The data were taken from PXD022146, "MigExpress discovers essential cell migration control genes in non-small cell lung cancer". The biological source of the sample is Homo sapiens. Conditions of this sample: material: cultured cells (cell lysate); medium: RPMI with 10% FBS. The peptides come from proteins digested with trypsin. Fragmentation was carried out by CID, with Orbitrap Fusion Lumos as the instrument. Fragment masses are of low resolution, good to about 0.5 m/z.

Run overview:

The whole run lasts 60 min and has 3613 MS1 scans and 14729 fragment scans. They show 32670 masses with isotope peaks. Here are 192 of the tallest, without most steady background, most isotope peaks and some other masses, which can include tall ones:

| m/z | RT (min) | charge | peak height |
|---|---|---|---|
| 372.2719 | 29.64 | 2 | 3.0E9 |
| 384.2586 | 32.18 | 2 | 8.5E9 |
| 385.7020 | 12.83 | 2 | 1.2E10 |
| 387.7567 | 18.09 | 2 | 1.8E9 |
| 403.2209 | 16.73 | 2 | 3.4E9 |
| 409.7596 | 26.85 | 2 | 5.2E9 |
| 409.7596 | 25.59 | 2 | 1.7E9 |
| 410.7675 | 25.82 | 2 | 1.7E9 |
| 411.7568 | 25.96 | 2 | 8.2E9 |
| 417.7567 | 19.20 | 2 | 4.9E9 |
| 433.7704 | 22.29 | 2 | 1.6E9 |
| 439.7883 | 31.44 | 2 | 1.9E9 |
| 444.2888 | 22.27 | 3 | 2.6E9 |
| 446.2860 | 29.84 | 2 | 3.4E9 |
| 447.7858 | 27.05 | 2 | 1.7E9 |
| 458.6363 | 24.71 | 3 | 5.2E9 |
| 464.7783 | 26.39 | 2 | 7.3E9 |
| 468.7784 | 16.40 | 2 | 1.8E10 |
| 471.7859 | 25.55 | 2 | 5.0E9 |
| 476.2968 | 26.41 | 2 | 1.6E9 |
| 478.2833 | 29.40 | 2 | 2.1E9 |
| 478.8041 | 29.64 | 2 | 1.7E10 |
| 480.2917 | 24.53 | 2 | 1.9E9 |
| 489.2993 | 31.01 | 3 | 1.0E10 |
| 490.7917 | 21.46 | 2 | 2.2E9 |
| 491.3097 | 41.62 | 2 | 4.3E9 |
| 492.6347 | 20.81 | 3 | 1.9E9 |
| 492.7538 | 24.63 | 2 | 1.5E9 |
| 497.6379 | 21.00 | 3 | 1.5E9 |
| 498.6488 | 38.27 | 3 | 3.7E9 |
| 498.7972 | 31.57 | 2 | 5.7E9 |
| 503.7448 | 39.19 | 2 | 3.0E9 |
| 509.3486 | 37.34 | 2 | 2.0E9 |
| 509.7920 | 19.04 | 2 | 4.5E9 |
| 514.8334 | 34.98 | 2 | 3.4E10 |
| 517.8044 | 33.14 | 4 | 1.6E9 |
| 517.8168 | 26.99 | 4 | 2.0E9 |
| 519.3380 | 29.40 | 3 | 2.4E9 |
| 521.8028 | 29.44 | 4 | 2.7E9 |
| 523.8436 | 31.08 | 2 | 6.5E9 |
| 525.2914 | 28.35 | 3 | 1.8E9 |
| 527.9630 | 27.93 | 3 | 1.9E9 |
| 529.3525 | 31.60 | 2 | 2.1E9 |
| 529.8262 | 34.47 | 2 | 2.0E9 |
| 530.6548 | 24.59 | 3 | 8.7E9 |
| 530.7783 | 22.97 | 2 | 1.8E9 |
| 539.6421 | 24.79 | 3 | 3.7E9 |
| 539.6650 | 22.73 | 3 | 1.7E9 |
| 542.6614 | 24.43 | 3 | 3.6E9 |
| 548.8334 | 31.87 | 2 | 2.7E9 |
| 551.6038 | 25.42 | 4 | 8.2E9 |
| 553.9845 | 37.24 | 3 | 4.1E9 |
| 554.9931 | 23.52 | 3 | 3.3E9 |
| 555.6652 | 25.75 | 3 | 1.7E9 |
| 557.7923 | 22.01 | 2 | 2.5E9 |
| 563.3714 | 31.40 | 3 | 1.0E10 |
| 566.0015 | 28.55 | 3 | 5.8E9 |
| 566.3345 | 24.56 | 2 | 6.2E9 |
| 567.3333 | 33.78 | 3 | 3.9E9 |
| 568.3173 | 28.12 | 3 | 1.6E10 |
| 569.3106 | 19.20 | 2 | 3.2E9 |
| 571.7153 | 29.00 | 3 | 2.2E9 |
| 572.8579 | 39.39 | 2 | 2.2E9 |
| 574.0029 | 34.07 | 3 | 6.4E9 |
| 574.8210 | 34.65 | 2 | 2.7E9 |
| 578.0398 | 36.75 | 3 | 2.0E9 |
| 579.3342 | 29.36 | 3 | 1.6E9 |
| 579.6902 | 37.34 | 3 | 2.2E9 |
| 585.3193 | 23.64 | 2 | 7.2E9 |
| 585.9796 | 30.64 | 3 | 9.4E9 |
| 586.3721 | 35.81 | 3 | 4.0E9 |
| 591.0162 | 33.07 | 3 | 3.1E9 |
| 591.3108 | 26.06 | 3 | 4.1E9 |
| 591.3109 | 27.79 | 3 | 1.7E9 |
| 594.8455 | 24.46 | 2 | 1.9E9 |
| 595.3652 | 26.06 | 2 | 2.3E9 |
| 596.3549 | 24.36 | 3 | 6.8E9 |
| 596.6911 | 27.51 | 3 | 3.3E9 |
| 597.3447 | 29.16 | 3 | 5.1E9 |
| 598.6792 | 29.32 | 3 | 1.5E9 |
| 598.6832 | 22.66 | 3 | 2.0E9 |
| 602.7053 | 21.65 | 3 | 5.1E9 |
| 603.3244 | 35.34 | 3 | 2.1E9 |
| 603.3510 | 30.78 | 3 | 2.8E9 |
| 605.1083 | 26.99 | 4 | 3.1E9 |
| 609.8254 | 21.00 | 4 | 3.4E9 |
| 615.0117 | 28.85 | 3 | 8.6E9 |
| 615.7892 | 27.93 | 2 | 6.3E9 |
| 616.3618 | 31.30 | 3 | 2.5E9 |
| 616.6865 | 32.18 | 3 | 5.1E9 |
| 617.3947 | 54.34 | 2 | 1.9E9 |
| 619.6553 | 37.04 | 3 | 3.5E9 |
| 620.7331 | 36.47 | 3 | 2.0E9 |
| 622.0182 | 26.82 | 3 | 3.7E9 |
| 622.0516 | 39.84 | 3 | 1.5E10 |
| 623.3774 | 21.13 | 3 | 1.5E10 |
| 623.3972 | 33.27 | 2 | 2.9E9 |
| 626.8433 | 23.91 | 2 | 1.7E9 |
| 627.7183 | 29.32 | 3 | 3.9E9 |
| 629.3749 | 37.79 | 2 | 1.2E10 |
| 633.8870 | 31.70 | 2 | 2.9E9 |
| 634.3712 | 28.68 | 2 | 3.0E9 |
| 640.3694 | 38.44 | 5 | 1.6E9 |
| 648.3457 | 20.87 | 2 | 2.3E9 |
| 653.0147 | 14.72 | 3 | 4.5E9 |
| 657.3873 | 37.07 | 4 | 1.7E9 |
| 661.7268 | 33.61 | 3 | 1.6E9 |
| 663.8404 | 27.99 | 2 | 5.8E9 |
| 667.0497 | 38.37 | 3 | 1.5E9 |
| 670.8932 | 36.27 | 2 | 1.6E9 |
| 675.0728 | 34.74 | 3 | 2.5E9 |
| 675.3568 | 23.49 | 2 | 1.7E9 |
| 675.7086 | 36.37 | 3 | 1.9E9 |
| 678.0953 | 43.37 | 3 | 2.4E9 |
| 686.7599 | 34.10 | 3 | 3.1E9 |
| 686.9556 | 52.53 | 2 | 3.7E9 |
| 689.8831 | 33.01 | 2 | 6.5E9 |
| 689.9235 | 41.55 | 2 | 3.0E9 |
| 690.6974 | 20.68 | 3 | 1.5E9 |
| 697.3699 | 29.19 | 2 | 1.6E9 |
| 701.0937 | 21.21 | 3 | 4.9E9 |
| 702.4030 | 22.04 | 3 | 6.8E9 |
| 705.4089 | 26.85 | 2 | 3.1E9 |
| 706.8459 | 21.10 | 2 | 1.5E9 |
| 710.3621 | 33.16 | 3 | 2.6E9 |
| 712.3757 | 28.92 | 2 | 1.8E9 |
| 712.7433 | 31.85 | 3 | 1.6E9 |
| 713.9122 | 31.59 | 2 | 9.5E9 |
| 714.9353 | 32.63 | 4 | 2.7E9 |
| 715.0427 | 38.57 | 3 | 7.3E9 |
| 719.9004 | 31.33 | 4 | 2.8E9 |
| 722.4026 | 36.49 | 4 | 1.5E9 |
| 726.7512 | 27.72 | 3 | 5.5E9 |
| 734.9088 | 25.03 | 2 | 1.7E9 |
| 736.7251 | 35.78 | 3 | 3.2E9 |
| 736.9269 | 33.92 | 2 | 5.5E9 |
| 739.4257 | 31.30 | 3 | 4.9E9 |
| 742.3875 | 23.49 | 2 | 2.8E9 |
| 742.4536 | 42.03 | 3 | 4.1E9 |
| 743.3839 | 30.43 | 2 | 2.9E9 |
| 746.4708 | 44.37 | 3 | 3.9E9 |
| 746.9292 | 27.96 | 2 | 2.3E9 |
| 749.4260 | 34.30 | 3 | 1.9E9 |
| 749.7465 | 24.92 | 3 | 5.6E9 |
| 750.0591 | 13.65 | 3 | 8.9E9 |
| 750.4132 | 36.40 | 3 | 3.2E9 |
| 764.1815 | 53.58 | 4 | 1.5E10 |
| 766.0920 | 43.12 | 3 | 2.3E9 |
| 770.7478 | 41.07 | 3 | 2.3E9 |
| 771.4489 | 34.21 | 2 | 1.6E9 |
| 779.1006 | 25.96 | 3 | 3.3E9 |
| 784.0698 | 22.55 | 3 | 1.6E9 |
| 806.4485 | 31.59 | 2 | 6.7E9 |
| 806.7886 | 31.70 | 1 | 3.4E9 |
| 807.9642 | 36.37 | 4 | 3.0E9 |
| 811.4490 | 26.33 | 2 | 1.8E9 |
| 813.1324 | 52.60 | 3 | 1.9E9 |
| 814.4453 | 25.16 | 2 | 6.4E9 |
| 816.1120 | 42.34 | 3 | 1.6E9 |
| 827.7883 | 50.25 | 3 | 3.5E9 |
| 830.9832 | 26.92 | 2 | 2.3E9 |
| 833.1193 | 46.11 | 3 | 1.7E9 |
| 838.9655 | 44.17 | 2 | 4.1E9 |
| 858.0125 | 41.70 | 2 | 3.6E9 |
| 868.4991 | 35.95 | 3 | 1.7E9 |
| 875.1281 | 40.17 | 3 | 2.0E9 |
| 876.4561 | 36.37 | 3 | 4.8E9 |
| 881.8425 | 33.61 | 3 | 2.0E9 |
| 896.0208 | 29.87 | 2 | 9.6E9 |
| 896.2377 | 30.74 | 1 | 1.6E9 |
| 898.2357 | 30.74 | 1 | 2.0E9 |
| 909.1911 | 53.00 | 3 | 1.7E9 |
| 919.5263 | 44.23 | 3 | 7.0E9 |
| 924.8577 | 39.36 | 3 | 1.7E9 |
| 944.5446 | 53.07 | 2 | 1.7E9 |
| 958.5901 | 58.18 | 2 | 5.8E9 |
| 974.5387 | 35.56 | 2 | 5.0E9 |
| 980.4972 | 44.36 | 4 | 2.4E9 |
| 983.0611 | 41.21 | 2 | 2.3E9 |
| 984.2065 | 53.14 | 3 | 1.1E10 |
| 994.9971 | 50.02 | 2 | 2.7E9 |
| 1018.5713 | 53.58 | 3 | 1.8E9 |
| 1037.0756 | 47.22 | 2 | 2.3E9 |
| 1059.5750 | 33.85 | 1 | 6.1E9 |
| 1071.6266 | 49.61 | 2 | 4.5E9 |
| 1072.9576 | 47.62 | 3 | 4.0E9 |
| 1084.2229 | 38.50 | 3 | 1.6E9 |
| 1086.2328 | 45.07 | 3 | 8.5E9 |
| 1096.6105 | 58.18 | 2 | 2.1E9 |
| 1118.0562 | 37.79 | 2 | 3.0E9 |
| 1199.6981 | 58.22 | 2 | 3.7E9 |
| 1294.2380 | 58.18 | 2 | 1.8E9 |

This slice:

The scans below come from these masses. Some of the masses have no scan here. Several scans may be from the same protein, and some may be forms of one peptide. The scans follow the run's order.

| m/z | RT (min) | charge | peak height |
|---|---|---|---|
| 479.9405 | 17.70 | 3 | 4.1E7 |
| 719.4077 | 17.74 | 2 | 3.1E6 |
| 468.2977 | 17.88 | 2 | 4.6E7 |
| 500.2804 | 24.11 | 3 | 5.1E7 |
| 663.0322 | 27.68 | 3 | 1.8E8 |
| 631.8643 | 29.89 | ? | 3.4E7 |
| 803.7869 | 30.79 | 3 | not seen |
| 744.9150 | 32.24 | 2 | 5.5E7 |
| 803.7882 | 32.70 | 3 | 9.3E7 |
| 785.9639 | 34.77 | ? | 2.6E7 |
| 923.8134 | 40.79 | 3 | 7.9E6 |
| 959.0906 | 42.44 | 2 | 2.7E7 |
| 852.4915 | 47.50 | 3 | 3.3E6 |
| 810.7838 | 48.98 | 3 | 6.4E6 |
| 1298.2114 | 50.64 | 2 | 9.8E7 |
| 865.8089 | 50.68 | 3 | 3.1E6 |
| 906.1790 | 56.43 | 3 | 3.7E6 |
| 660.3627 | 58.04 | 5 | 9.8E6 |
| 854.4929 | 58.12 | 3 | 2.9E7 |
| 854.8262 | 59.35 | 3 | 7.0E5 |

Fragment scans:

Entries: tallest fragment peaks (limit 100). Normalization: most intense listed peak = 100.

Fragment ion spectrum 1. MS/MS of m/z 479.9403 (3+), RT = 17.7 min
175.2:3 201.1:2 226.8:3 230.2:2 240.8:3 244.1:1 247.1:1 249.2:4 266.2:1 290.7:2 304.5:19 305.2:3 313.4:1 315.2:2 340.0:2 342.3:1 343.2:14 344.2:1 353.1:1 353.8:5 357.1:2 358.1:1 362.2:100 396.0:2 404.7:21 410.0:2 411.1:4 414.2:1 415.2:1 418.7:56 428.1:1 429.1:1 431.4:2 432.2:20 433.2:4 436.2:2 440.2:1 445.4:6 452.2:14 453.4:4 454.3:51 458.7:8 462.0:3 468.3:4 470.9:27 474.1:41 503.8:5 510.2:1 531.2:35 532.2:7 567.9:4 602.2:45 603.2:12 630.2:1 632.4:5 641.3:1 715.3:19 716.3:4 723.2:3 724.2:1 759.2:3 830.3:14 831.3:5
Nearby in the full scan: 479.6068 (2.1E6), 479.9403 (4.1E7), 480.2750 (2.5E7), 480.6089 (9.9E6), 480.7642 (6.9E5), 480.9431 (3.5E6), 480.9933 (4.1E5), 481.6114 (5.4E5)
Identified fragments:
432.2: y3+
531.2: y4+
602.2: y5+
715.3: y6+
830.3: y7+
343.2: b1+
304.5: b3++
723.2: b4+
362.2: b4++
418.7: b5++
454.3: b6++
503.8: b7++
567.9: b8++
632.4: b9++
470.9: y8-H2O++
315.2: a1+
452.2: a2+
474.1: prec-H2O+++
433.2: y3+ 13C
532.2: y4+ 13C
603.2: y5+ 13C
716.3: y6+ 13C
724.2: b4+ 13C
831.3: y7+ 13C
Leading candidate: [TMT6plex]-LHQDLAVQER
Assignment confidence: 0.99
Source protein: Ras association domain-containing protein 7 (RASSF7, Q02833)

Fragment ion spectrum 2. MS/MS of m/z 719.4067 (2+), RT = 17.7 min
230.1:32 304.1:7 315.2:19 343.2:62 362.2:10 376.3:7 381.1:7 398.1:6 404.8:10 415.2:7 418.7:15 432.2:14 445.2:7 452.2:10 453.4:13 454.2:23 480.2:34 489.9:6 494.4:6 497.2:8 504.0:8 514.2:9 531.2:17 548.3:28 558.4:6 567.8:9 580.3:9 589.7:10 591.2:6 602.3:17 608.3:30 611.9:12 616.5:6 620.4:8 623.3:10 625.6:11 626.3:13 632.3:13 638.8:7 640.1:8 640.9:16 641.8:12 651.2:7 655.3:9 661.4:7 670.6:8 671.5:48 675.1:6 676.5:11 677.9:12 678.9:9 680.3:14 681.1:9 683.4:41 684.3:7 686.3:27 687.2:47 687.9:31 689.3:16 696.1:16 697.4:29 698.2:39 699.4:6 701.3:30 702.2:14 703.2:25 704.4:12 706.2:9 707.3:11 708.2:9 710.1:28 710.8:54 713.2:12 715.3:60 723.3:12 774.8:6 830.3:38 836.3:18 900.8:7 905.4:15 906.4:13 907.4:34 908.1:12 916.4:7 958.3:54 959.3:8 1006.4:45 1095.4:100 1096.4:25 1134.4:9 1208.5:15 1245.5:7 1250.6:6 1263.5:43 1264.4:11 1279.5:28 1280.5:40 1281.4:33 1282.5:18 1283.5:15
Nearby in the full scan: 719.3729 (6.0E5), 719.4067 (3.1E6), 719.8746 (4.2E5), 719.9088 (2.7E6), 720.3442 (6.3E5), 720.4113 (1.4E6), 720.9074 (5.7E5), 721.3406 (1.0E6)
The same neutral mass as scan 1, in a different charge state and at about the same time. The peaks in common include scan 1's b1+, b4+, y3+, y4+, y5+, y6+ and y7+.
Identified fragments:
304.1: y2+
432.2: y3+
531.2: y4+
602.3: y5+
715.3: y6+
830.3: y7+
958.3: y8+
1095.4: y9+
548.3: y9++
343.2: b1+
480.2: b2+
608.3: b3+
723.3: b4+
836.3: b5+
907.4: b6+
1006.4: b7+
1263.5: b9+
415.2: y3-NH3+
514.2: y4-NH3+
591.2: b3-NH3+
706.2: b4-NH3+
1245.5: b9-H2O+
315.2: a1+
452.2: a2+
580.3: a3+
710.8: prec-H2O++
959.3: y8+ 13C
1096.4: y9+ 13C
1264.4: b9+ 13C
Leading candidate: [TMT6plex]-LHQDLAVQER
Assignment confidence: 0.99
Source protein: Ras association domain-containing protein 7 (RASSF7, Q02833)

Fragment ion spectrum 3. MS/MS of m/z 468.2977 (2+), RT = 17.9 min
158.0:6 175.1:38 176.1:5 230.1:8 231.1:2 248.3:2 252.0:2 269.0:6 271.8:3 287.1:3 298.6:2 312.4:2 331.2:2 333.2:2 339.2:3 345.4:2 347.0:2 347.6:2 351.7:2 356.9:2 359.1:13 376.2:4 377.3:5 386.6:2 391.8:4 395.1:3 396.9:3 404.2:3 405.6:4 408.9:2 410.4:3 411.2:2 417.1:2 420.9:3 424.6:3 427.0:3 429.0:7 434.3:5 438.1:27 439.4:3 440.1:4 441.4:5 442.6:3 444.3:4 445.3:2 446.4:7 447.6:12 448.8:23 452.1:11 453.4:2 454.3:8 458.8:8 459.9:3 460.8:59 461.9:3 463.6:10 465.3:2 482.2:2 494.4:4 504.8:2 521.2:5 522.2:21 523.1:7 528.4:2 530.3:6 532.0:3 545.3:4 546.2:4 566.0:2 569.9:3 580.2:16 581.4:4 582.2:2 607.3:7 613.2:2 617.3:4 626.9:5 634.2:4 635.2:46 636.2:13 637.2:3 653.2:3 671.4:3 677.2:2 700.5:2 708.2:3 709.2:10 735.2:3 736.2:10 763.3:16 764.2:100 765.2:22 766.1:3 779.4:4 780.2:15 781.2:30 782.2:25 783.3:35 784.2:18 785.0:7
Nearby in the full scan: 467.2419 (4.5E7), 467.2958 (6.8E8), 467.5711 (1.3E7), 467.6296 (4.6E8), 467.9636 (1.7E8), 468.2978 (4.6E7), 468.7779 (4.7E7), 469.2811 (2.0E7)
Identified fragments: no assignments
Leading candidate: unidentified

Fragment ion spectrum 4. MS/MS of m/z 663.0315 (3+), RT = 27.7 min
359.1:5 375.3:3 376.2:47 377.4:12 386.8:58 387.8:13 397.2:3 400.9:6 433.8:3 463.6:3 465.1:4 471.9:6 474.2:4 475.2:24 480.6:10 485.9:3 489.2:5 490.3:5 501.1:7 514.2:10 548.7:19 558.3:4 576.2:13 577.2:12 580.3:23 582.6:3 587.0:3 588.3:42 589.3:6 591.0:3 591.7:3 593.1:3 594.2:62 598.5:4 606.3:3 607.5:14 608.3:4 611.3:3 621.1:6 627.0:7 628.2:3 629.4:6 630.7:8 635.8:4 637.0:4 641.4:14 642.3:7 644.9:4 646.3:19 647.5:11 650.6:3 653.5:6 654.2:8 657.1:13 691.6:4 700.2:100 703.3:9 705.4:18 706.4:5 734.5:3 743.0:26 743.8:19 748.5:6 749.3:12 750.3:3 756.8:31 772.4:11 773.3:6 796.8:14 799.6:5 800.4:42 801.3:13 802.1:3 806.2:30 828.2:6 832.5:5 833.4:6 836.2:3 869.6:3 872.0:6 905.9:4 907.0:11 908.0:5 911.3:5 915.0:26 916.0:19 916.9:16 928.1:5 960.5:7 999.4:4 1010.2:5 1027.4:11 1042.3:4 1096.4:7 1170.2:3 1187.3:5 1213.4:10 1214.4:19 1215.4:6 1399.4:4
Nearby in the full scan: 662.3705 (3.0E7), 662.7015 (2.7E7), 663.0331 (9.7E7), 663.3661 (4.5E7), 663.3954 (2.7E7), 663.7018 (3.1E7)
Identified fragments:
376.2: y1+
475.2: y2+
588.3: y3+
703.3: y4+
800.4: y5+
960.5: y6+
480.6: y6++
1027.4: b6+
514.2: b6++
594.2: b7++
700.2: b9++
756.8: b10++
646.3: y9-H2O++
806.2: b11++ or y11-H2O++
657.1: prec-H2O+++
377.4: y1+ 13C
589.3: y3+ 13C
801.3: y5+ 13C
Leading candidate: [TMT6plex]-ERYSYVC[Carbamidomethyl]PDLVK[TMT6plex]
Assignment confidence: 0.99
Source protein: Actin-related protein 3 (ACTR3, P61158)

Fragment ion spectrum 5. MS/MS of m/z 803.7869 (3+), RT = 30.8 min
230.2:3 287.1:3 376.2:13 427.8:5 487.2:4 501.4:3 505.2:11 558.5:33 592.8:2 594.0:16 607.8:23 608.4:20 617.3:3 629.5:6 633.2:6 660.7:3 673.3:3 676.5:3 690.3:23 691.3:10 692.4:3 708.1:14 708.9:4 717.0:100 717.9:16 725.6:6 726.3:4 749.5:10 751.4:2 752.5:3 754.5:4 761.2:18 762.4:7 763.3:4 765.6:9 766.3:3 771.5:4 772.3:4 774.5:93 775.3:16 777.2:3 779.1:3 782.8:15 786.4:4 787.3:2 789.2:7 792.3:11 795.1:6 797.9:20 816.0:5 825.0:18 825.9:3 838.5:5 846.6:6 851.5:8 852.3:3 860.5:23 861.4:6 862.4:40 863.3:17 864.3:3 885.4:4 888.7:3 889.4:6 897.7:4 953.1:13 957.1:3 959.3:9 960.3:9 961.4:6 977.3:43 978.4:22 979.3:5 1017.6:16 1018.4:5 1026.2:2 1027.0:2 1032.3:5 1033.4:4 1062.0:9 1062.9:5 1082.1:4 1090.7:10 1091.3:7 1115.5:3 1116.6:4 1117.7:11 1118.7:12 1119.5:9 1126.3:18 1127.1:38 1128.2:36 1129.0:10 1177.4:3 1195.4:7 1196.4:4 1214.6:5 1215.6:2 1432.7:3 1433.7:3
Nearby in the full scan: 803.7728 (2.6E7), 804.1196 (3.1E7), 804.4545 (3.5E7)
Identified fragments:
376.2: y1+
505.2: y2+
633.2: y3+
690.3: y4+
761.2: y5+
862.4: y6+
977.3: y7+
1195.4: y8+
957.1: y12++
1062.0: y14++
287.1: b1+
1115.5: b6+
558.5: b6++
1214.6: b7+
607.8: b7++
1432.7: b8+
717.0: b8++
774.5: b9++
825.0: b10++
860.5: b11++
953.1: b13++
1017.6: b14++
487.2: y2-H2O+
673.3: y4-NH3+
708.1: b8-H2O++
797.9: prec-H2O+++
691.3: y4+ 13C
762.4: y5+ 13C
863.3: y6+ 13C
978.4: y7+ 13C
1196.4: y8+ 13C
1215.6: b7+ 13C
1433.7: b8+ 13C
Leading candidate: [TMT6plex]-GPIK[TMT6plex]FNVW[Dioxidation]DTAGQEK[TMT6plex]
Assignment confidence: 0.90
Source protein: GTP-binding nuclear protein Ran (RAN, P62826)

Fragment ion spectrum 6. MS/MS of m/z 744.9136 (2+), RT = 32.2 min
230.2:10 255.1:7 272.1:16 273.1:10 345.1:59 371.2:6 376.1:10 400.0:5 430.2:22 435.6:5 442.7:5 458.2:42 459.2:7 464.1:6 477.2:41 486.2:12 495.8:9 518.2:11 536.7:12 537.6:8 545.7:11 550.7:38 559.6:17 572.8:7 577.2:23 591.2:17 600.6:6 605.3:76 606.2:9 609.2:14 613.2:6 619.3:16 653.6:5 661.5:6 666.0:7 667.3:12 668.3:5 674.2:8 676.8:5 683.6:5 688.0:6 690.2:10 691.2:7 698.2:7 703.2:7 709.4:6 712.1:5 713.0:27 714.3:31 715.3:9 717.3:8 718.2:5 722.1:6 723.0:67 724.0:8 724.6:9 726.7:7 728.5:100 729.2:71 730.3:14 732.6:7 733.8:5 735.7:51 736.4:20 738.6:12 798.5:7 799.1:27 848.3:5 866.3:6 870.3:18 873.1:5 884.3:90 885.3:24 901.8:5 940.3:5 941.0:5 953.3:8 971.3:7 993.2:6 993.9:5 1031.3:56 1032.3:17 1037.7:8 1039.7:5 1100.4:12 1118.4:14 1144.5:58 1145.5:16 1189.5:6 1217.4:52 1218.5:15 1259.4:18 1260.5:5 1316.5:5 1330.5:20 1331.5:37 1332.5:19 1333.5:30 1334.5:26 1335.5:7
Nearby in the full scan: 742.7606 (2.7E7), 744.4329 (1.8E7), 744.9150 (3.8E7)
Identified fragments:
272.1: y2+
371.2: y3+
518.2: y4+
619.3: y5+
690.2: y6+
884.3: y8+
442.7: y8++
1031.3: y9+
1144.5: y10+
572.8: y10++
345.1: b1+
458.2: b2+
605.3: b3+
799.1: b5+
870.3: b6+
971.3: b7+
486.2: b7++
1118.4: b8+
559.6: b8++
1217.4: b9+
609.2: b9++
255.1: y2-NH3+
866.3: y8-H2O+
1100.4: b8-H2O+
430.2: a2+
577.2: a3+
714.3: a4+
1189.5: a9+
735.7: prec-H2O++
459.2: b2+ 13C
606.2: b3+ 13C
885.3: y8+ 13C
1032.3: y9+ 13C
1145.5: y10+ 13C
1218.5: b9+ 13C
Leading candidate: [TMT6plex]-DLFHGATFVPR
Assignment confidence: 0.99
Source protein: Large ribosomal subunit protein mL38 (MRPL38, Q96DV4)

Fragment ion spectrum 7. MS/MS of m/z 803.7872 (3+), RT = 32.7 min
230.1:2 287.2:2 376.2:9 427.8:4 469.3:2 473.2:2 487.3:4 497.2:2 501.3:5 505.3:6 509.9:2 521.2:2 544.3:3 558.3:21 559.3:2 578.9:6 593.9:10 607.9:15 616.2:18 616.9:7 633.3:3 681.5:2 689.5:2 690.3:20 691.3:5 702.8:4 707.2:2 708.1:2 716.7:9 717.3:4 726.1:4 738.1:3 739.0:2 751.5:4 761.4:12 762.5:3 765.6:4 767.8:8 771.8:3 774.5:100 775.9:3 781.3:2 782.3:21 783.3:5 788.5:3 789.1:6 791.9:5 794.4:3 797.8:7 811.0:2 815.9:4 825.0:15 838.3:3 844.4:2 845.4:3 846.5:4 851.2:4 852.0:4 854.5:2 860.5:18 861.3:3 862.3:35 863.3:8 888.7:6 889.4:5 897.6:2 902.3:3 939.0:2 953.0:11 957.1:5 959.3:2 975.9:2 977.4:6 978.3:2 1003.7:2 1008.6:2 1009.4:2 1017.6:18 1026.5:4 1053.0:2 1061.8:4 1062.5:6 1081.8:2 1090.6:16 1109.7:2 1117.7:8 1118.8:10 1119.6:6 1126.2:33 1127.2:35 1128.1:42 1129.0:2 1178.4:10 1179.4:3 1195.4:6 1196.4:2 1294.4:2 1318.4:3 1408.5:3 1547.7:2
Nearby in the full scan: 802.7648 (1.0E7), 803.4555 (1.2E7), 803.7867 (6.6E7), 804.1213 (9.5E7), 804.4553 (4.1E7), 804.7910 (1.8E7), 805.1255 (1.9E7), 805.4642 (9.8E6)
The same precursor as scan 5, but 2 min later. The peaks in common include that scan's y2+, y3+, y4+, y5+, y6+, y7+, y8+ and y12++.
Identified fragments:
376.2: y1+
505.3: y2+
633.3: y3+
690.3: y4+
761.4: y5+
862.3: y6+
977.4: y7+
1195.4: y8+
1294.4: y9+
1408.5: y10+
957.1: y12++
287.2: b1+
497.2: b3+
854.5: b4+
558.3: b6++
607.9: b7++
716.7: b8++
1547.7: b9+
774.5: b9++
825.0: b10++
860.5: b11++
953.0: b13++
1017.6: b14++
487.3: y2-H2O+
616.2: y3-NH3+
844.4: y6-H2O+
845.4: y6-NH3+
1178.4: y8-NH3+
691.3: y4+ 13C
762.5: y5+ 13C
863.3: y6+ 13C
978.3: y7+ 13C
1179.4: y8-NH3+ 13C
1196.4: y8+ 13C
Leading candidate: [TMT6plex]-GPIK[TMT6plex]FNVW[Dioxidation]DTAGQEK[TMT6plex]
Assignment confidence: 0.90
Source protein: GTP-binding nuclear protein Ran (RAN, P62826)

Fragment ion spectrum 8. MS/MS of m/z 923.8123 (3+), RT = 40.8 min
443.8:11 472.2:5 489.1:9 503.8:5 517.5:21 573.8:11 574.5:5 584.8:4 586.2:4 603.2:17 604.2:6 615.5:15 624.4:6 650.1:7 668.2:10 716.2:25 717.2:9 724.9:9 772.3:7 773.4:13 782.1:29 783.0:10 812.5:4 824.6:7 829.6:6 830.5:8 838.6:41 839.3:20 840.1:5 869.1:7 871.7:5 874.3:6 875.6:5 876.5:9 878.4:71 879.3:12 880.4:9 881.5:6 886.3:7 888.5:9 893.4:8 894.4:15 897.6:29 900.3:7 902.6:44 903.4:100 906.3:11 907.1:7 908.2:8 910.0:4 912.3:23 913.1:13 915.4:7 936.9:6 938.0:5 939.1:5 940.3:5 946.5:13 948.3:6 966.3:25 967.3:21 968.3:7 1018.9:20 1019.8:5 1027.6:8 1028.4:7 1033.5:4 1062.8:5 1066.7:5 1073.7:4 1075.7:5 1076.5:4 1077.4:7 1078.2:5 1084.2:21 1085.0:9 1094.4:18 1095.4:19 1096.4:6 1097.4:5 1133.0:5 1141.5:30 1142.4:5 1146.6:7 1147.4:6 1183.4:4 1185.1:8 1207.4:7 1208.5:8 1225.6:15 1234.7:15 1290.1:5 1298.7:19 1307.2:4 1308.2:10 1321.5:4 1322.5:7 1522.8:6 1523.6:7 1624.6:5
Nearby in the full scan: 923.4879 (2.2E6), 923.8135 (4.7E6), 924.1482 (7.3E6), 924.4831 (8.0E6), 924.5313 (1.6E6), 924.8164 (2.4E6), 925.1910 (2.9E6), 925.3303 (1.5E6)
Identified fragments:
489.1: y4+
603.2: y5+
716.2: y6+
966.3: y8+
1094.4: y9+
1207.4: y10+
1321.5: y11+
1522.8: y13+
812.5: y14++
472.2: b2+
772.3: b4+
886.3: b5+
443.8: b5++
1033.5: b6+
517.5: b6++
1146.6: b7+
573.8: b7++
724.9: b10++
782.1: b11++
838.6: b12++
902.6: b13++
946.5: b14++
1027.6: b15++
1084.2: b16++
1141.5: b17++
1185.1: b18++
948.3: y8-H2O+
1077.4: y9-NH3+
717.2: y6+ 13C
1078.2: y9-NH3+ 13C
1147.4: b7+ 13C
1523.6: y13+ 13C
Leading candidate: [TMT6plex]-LEYHNFLTSNNLQSYLNSVQR
Assignment confidence: 0.99
Source protein: Nucleoporin NUP42 (NUP42, O15504)

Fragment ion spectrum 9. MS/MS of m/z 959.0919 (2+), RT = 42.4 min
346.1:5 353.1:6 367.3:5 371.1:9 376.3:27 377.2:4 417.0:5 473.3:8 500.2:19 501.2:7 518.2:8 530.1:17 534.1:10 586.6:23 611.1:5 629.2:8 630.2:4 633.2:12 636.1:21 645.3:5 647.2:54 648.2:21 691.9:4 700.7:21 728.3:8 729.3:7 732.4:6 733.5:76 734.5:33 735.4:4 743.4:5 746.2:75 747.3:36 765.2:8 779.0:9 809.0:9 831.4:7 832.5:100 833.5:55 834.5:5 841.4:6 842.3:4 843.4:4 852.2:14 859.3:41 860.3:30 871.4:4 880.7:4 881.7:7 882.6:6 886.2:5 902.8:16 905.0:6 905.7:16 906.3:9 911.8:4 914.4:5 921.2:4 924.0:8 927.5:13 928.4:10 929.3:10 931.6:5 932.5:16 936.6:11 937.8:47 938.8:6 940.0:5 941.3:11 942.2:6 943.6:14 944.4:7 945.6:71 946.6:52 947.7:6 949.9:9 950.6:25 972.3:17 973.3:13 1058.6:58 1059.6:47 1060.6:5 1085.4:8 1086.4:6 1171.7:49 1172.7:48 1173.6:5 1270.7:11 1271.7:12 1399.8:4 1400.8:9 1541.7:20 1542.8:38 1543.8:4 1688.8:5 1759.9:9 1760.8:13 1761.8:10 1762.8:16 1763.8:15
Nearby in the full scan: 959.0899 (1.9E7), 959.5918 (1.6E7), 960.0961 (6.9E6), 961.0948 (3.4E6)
Identified fragments:
376.3: y1+
733.5: y2+
832.5: y3+
945.6: y4+
1058.6: y5+
1171.7: y6+
586.6: y6++
1270.7: y7+
636.1: y7++
1399.8: y8+
700.7: y8++
765.2: y9++
809.0: y10++
852.2: y11++
902.8: y12++
518.2: b5+
647.2: b6+
746.2: b7+
859.3: b8+
972.3: b9+
1085.4: b10+
1541.7: b12+
927.5: y4-H2O+
371.1: b4-H2O+
500.2: b5-H2O+
629.2: b6-H2O+
728.3: b7-H2O+
841.4: b8-H2O+
949.9: prec-H2O++
377.2: y1+ 13C
501.2: b5-H2O+ 13C
630.2: b6-H2O+ 13C
648.2: b6+ 13C
734.5: y2+ 13C
747.3: b7+ 13C
833.5: y3+ 13C
946.6: y4+ 13C
973.3: b9+ 13C
1059.6: y5+ 13C
1086.4: b10+ 13C
Leading candidate: [Acetyl]-ATSSEEVLLIVK[TMT6plex]K[TMT6plex]
Assignment confidence: 0.99
Source protein: General transcription factor IIH subunit 1 (GTF2H1, P32780)

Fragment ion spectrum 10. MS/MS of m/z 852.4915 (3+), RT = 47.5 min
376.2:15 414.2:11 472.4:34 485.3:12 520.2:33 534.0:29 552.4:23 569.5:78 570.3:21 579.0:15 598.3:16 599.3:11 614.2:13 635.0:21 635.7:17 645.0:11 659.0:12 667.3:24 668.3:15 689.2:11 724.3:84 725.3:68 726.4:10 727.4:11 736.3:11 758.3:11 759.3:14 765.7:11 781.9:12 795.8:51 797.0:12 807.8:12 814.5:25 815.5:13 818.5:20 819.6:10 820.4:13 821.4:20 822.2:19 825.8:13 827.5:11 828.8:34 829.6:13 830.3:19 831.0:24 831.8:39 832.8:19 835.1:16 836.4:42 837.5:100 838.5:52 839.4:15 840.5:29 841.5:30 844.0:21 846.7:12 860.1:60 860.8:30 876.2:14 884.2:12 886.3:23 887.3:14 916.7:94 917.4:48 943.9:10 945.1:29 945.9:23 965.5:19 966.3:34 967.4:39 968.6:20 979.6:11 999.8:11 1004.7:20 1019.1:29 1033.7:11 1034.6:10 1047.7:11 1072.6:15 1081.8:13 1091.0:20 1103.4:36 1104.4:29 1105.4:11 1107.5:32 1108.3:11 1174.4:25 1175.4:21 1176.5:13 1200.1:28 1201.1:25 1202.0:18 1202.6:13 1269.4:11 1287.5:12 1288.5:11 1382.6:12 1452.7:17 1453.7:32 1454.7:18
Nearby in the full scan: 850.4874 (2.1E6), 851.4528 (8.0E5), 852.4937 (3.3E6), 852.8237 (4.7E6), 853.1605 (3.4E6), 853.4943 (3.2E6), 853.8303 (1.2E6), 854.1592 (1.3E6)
Identified fragments:
376.2: y1+
520.2: y3+
667.3: y4+
724.3: y5+
837.5: y6+
966.3: y7+
1103.4: y8+
552.4: y8++
1174.4: y9+
1287.5: y10+
736.3: y12++
979.6: y17++
1107.5: y20++
414.2: b2+
485.3: b3+
598.3: b4+
758.3: b5+
886.3: b7+
635.0: b11++
1452.7: b13+
795.8: b14++
860.1: b15++
916.7: b16++
945.1: b17++
820.4: y6-NH3+
965.5: b8-H2O+
569.5: b10-H2O++
846.7: prec-H2O+++
838.5: y6+ 13C
887.3: b7+ 13C
1104.4: y8+ 13C
1175.4: y9+ 13C
1288.5: y10+ 13C
Leading candidate: [TMT6plex]-IAAIC[Carbamidomethyl]AGPTALLAHEIGFGSK[TMT6plex]
Assignment confidence: 0.99
Source protein: Parkinson disease protein 7 (PARK7, Q99497)

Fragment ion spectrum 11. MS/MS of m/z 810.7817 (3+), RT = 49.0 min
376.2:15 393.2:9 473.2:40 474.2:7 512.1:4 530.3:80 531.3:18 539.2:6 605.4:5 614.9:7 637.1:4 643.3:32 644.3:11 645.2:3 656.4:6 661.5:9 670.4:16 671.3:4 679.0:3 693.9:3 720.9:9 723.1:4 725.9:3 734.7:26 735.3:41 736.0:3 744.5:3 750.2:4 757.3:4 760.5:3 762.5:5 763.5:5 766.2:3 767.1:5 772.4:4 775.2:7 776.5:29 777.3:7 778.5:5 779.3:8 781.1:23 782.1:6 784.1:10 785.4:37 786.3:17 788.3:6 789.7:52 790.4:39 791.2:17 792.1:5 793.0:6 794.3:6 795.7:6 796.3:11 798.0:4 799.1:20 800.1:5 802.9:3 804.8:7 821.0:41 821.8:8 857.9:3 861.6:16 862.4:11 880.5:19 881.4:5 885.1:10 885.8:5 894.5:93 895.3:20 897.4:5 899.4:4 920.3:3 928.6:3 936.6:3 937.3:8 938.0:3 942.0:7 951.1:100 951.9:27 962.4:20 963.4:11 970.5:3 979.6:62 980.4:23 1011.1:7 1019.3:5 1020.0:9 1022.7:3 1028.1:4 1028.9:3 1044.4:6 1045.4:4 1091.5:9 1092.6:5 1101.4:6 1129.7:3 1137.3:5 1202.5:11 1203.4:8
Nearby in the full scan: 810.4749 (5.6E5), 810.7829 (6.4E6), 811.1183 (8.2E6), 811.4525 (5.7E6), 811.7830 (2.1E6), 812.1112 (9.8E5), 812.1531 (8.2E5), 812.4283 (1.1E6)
Identified fragments:
376.2: y1+
473.2: y2+
530.3: y3+
643.3: y4+
790.4: y5+
1091.5: y8+
693.9: y11++
1020.0: y16++
393.2: b1+
897.4: b5+
1044.4: b6+
1101.4: b7+
1202.5: b8+
670.4: b9++
735.3: b10++
785.4: b11++
821.0: b12++
894.5: b13++
951.1: b14++
979.6: b15++
772.4: y5-H2O+
776.5: b11-H2O++
474.2: y2+ 13C
531.3: y3+ 13C
644.3: y4+ 13C
791.2: y5+ 13C
1045.4: b6+ 13C
1092.6: y8+ 13C
1203.4: b8+ 13C
Leading candidate: [TMT6plex]-YPIFFFGTHETAFLGPK[TMT6plex]
Assignment confidence: 0.99
Source protein: Hepatoma-derived growth factor-related protein 2 (HDGFL2, Q7Z4V5) (or a close relative)

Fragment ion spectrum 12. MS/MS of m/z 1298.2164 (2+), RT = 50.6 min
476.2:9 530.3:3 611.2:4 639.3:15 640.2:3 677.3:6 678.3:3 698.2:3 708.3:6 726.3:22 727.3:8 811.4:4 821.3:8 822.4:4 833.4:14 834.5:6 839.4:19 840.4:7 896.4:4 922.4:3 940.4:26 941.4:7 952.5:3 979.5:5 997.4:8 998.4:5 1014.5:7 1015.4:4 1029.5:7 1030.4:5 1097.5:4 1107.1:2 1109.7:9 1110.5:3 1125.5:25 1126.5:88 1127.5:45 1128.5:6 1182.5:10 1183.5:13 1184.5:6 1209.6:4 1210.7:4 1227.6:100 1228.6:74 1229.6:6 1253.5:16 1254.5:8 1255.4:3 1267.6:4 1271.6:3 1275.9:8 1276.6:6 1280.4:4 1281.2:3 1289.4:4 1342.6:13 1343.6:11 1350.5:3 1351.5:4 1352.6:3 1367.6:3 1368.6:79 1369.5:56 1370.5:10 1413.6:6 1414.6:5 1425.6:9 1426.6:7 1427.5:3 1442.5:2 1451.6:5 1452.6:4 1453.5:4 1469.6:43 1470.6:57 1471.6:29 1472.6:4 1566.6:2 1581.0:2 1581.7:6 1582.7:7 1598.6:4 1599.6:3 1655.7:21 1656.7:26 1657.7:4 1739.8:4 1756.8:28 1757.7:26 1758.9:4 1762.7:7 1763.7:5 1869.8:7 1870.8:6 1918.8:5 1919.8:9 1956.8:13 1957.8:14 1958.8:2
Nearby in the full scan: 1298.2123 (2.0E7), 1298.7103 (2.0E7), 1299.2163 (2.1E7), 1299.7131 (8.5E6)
Identified fragments:
530.3: y4+
677.3: y5+
833.4: y7+
1029.5: y9+
1126.5: y10+
1227.6: y11+
1342.6: y12+
1413.6: y13+
1470.6: y14+
1598.6: y15+
1655.7: y16+
1756.8: y17+
1956.8: y19+
476.2: b2+
639.3: b3+
726.3: b4+
839.4: b5+
940.4: b6+
997.4: b7+
1125.5: b8+
1182.5: b9+
1253.5: b10+
1368.6: b11+
1469.6: b12+
1566.6: b13+
1762.7: b15+
1918.8: b17+
1209.6: y11-H2O+
1581.7: y15-NH3+
1739.8: y17-NH3+
708.3: b4-H2O+
821.3: b5-H2O+
922.4: b6-H2O+
979.5: b7-H2O+
1350.5: b11-H2O+
1351.5: b11-NH3+
1451.6: b12-H2O+
611.2: a3+
811.4: a5+
1097.5: a8+
640.2: b3+ 13C
678.3: y5+ 13C
727.3: b4+ 13C
834.5: y7+ 13C
840.4: b5+ 13C
941.4: b6+ 13C
998.4: b7+ 13C
1030.4: y9+ 13C
1127.5: y10+ 13C
1228.6: y11+ 13C
1254.5: b10+ 13C
1343.6: y12+ 13C
1352.6: b11-NH3+ 13C
1369.5: b11+ 13C
1414.6: y13+ 13C
1471.6: y14+ 13C
1582.7: y15-NH3+ 13C
1599.6: y15+ 13C
1656.7: y16+ 13C
1757.7: y17+ 13C
1763.7: b15+ 13C
1957.8: y19+ 13C
Leading candidate: [TMT6plex]-VFYSITGQGADTPPVGVFIIER
Assignment confidence: 0.99
Source protein: Cadherin-1 (CDH1, P12830)

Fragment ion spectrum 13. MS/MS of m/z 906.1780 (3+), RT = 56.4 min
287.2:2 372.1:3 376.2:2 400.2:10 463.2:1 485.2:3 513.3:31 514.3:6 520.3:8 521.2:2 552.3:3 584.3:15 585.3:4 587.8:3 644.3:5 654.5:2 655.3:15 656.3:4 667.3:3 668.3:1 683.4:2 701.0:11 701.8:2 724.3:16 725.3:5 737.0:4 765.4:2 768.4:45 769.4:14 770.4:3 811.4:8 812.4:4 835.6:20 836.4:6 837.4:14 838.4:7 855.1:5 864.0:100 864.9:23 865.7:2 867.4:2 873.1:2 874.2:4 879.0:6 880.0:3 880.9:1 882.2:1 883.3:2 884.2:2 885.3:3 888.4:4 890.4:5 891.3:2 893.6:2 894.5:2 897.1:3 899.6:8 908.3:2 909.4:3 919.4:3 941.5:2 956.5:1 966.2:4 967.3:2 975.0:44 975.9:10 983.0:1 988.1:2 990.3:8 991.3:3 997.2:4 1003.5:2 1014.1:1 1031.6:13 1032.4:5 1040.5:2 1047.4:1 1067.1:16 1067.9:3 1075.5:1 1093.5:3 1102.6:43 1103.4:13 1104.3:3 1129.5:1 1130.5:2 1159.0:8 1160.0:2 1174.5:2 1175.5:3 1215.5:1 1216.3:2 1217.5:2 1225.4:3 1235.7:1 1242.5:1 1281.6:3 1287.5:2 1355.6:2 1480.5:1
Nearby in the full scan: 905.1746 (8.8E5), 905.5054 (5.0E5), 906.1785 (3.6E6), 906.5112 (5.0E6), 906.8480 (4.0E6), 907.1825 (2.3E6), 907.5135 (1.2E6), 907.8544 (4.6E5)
Relative to scan 10, the neutral mass is about 161.06 Da heavier. Recurring here: that scan's y1+, y3+, y4+, y5+, y6+, y8++ and y9+. Moved by the same mass: scan 10's b5+ to 919.4 (b7+ here).
Identified fragments:
376.2: y1+
520.3: y3+
667.3: y4+
724.3: y5+
837.4: y6+
552.3: y8++
1174.5: y9+
587.8: y9++
701.0: y11++
835.6: y14++
864.0: y15++
899.6: y16++
975.0: y17++
1031.6: y18++
1067.1: y19++
1102.6: y20++
1159.0: y21++
400.2: b2+
513.3: b3+
584.3: b4+
655.3: b5+
768.4: b6+
919.4: b7+
990.3: b8+
1093.5: y20-H2O++
372.1: a2+
485.2: a3+
514.3: b3+ 13C
521.2: y3+ 13C
585.3: b4+ 13C
656.3: b5+ 13C
668.3: y4+ 13C
725.3: y5+ 13C
769.4: b6+ 13C
838.4: y6+ 13C
991.3: b8+ 13C
Leading candidate: [TMT6plex]-GLIAAIC[Trioxidation]AGPTALLAHEIGFGSK[TMT6plex]
Assignment confidence: 0.90
Source protein: Parkinson disease protein 7 (PARK7, Q99497)

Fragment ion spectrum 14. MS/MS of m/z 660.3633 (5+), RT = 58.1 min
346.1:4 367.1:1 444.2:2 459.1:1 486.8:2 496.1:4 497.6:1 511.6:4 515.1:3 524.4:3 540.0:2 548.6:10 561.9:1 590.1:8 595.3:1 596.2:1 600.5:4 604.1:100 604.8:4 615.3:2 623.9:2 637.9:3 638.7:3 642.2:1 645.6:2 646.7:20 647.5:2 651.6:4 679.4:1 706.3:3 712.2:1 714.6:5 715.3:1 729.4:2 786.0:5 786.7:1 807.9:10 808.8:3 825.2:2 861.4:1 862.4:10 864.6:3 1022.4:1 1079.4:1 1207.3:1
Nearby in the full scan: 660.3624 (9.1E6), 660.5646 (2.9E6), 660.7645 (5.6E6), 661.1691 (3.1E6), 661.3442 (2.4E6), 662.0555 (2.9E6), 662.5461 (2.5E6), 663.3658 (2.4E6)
Identified fragments:
807.9: y15++
864.6: y16++
444.2: b2+
786.0: b12++
600.5: b14+++
646.7: y18-H2O+++ or y18-NH3+++
Leading candidate: [TMT6plex]-VDLHLLNHDGNIIDAASIAAIVALC[Carbamidomethyl]HFR
Assignment confidence: 0.90
Source protein: Exosome complex component RRP45 (EXOSC9, Q06265)

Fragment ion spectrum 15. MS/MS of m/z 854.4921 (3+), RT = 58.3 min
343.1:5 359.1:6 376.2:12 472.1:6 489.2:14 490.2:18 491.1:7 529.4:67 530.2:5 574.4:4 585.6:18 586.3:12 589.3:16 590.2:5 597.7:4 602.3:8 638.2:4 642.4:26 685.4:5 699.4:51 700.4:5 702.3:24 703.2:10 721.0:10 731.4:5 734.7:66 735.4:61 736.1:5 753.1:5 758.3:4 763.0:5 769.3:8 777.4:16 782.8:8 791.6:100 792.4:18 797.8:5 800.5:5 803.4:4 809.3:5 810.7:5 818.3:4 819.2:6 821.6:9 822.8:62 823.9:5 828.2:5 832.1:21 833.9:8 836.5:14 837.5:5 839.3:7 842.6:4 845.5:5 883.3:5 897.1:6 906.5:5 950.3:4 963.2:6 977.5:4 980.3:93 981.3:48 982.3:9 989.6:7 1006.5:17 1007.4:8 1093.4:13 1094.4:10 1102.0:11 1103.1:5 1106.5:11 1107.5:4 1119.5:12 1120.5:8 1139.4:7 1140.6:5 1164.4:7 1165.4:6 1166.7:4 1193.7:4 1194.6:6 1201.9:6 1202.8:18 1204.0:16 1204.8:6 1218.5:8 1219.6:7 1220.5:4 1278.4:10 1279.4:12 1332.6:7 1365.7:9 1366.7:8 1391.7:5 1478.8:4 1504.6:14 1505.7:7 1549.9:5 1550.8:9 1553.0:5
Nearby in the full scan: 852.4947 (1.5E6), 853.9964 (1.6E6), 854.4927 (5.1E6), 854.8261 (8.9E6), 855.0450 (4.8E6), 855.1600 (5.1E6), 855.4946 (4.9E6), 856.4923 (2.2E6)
Identified fragments:
638.2: y5+
769.3: y6+
883.3: y7+
980.3: y8+
1093.4: y9+
1164.4: y10+
1278.4: y11+
1391.7: y12+
1504.6: y13+
1102.0: y17++
359.1: b1+
472.1: b2+
529.4: b5++
586.3: b6++
642.4: b7++
699.4: b8++
734.7: b9++
791.6: b10++
897.1: b12++
981.3: y8+ 13C
1094.4: y9+ 13C
1165.4: y10+ 13C
1505.7: y13+ 13C
Leading candidate: [TMT6plex]-ELIK[TMT6plex]DLLNALPNMFTNTR
Assignment confidence: 0.99
Source protein: Protein transport protein Sec24B (SEC24B, O95487)

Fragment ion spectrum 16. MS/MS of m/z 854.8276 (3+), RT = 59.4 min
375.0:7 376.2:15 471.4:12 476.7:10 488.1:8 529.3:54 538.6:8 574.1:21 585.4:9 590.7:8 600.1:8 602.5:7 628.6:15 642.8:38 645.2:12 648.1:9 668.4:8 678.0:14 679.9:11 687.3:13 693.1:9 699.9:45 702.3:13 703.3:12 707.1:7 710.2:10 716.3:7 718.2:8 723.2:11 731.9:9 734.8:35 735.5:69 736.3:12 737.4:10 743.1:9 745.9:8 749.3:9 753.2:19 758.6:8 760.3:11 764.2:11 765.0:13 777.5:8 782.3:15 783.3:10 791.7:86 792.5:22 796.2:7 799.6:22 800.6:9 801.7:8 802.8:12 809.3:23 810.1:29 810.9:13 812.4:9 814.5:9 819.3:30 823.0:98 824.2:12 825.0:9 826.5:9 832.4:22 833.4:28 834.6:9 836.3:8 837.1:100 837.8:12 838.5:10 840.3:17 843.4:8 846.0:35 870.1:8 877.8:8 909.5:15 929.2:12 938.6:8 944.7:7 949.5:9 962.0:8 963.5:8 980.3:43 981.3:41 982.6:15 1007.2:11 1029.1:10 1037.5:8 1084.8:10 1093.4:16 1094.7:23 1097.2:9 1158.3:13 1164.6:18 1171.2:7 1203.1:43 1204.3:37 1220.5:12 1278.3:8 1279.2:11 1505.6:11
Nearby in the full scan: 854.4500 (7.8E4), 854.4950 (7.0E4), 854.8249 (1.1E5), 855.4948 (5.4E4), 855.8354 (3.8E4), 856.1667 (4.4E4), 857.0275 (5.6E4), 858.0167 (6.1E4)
Identified fragments:
980.3: y8+
1093.4: y9+
1164.6: y10+
753.2: y13++
585.4: b3+
529.3: b5++
642.8: b7++
699.9: b8++
734.8: b9++
791.7: b10++
840.3: b11++
Leading candidate: [TMT6plex]-ELIK[TMT6plex]DLLNALPNMFTNTR isolated at M+1
Assignment confidence: 0.90
Competing matches: [TMT6plex]-ELIK[TMT6plex]DLLN[Deamidated]ALPNMFTNTR (0.10)
A deamidated peptide is hard to tell from a heavier isotope of the unmodified one.
Source protein: Protein transport protein Sec24B (SEC24B, O95487)

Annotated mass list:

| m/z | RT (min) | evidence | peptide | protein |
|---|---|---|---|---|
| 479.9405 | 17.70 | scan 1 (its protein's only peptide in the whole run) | [TMT6plex]-LHQDLAVQER | RASSF7 (rests on one peptide) |
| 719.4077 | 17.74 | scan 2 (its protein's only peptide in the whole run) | [TMT6plex]-LHQDLAVQER | RASSF7 (rests on one peptide) |
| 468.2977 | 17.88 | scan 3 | unknown | - |
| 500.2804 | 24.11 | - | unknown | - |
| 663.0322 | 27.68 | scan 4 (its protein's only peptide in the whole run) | [TMT6plex]-ERYSYVC[Carbamidomethyl]PDLVK[TMT6plex] | ACTR3 (rests on one peptide) |
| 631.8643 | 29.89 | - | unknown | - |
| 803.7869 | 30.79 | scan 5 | [TMT6plex]-GPIK[TMT6plex]FNVW[Dioxidation]DTAGQEK[TMT6plex] | RAN |
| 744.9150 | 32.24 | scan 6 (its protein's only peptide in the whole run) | [TMT6plex]-DLFHGATFVPR | MRPL38 (rests on one peptide) |
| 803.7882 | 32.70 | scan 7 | [TMT6plex]-GPIK[TMT6plex]FNVW[Dioxidation]DTAGQEK[TMT6plex] | RAN |
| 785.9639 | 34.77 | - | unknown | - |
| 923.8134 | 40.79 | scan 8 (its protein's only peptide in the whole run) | [TMT6plex]-LEYHNFLTSNNLQSYLNSVQR | NUP42 (rests on one peptide) |
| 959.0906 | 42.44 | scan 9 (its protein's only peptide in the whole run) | [Acetyl]-ATSSEEVLLIVK[TMT6plex]K[TMT6plex] | GTF2H1 (rests on one peptide) |
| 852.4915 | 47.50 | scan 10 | [TMT6plex]-IAAIC[Carbamidomethyl]AGPTALLAHEIGFGSK[TMT6plex] | PARK7 |
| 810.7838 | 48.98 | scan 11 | [TMT6plex]-YPIFFFGTHETAFLGPK[TMT6plex] | HDGFL2 (or a close relative) |
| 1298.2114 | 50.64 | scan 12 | [TMT6plex]-VFYSITGQGADTPPVGVFIIER | CDH1 |
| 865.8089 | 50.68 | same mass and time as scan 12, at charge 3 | [TMT6plex]-VFYSITGQGADTPPVGVFIIER | CDH1 |
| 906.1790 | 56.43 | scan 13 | [TMT6plex]-GLIAAIC[Trioxidation]AGPTALLAHEIGFGSK[TMT6plex] | PARK7 |
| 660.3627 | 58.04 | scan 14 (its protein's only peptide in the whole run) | [TMT6plex]-VDLHLLNHDGNIIDAASIAAIVALC[Carbamidomethyl]HFR | EXOSC9 (rests on one peptide) |
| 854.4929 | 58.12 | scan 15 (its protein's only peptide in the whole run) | [TMT6plex]-ELIK[TMT6plex]DLLNALPNMFTNTR | SEC24B (rests on one peptide) |
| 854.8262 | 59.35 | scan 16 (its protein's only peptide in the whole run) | [TMT6plex]-ELIK[TMT6plex]DLLNALPNMFTNTR isolated at M+1 | SEC24B (rests on one peptide) |

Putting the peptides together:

- Scans 10 and 13: 2 peptides of Parkinson disease protein 7 (PARK7, Q99497). These scans cover residues 100-122 of its 189 residues.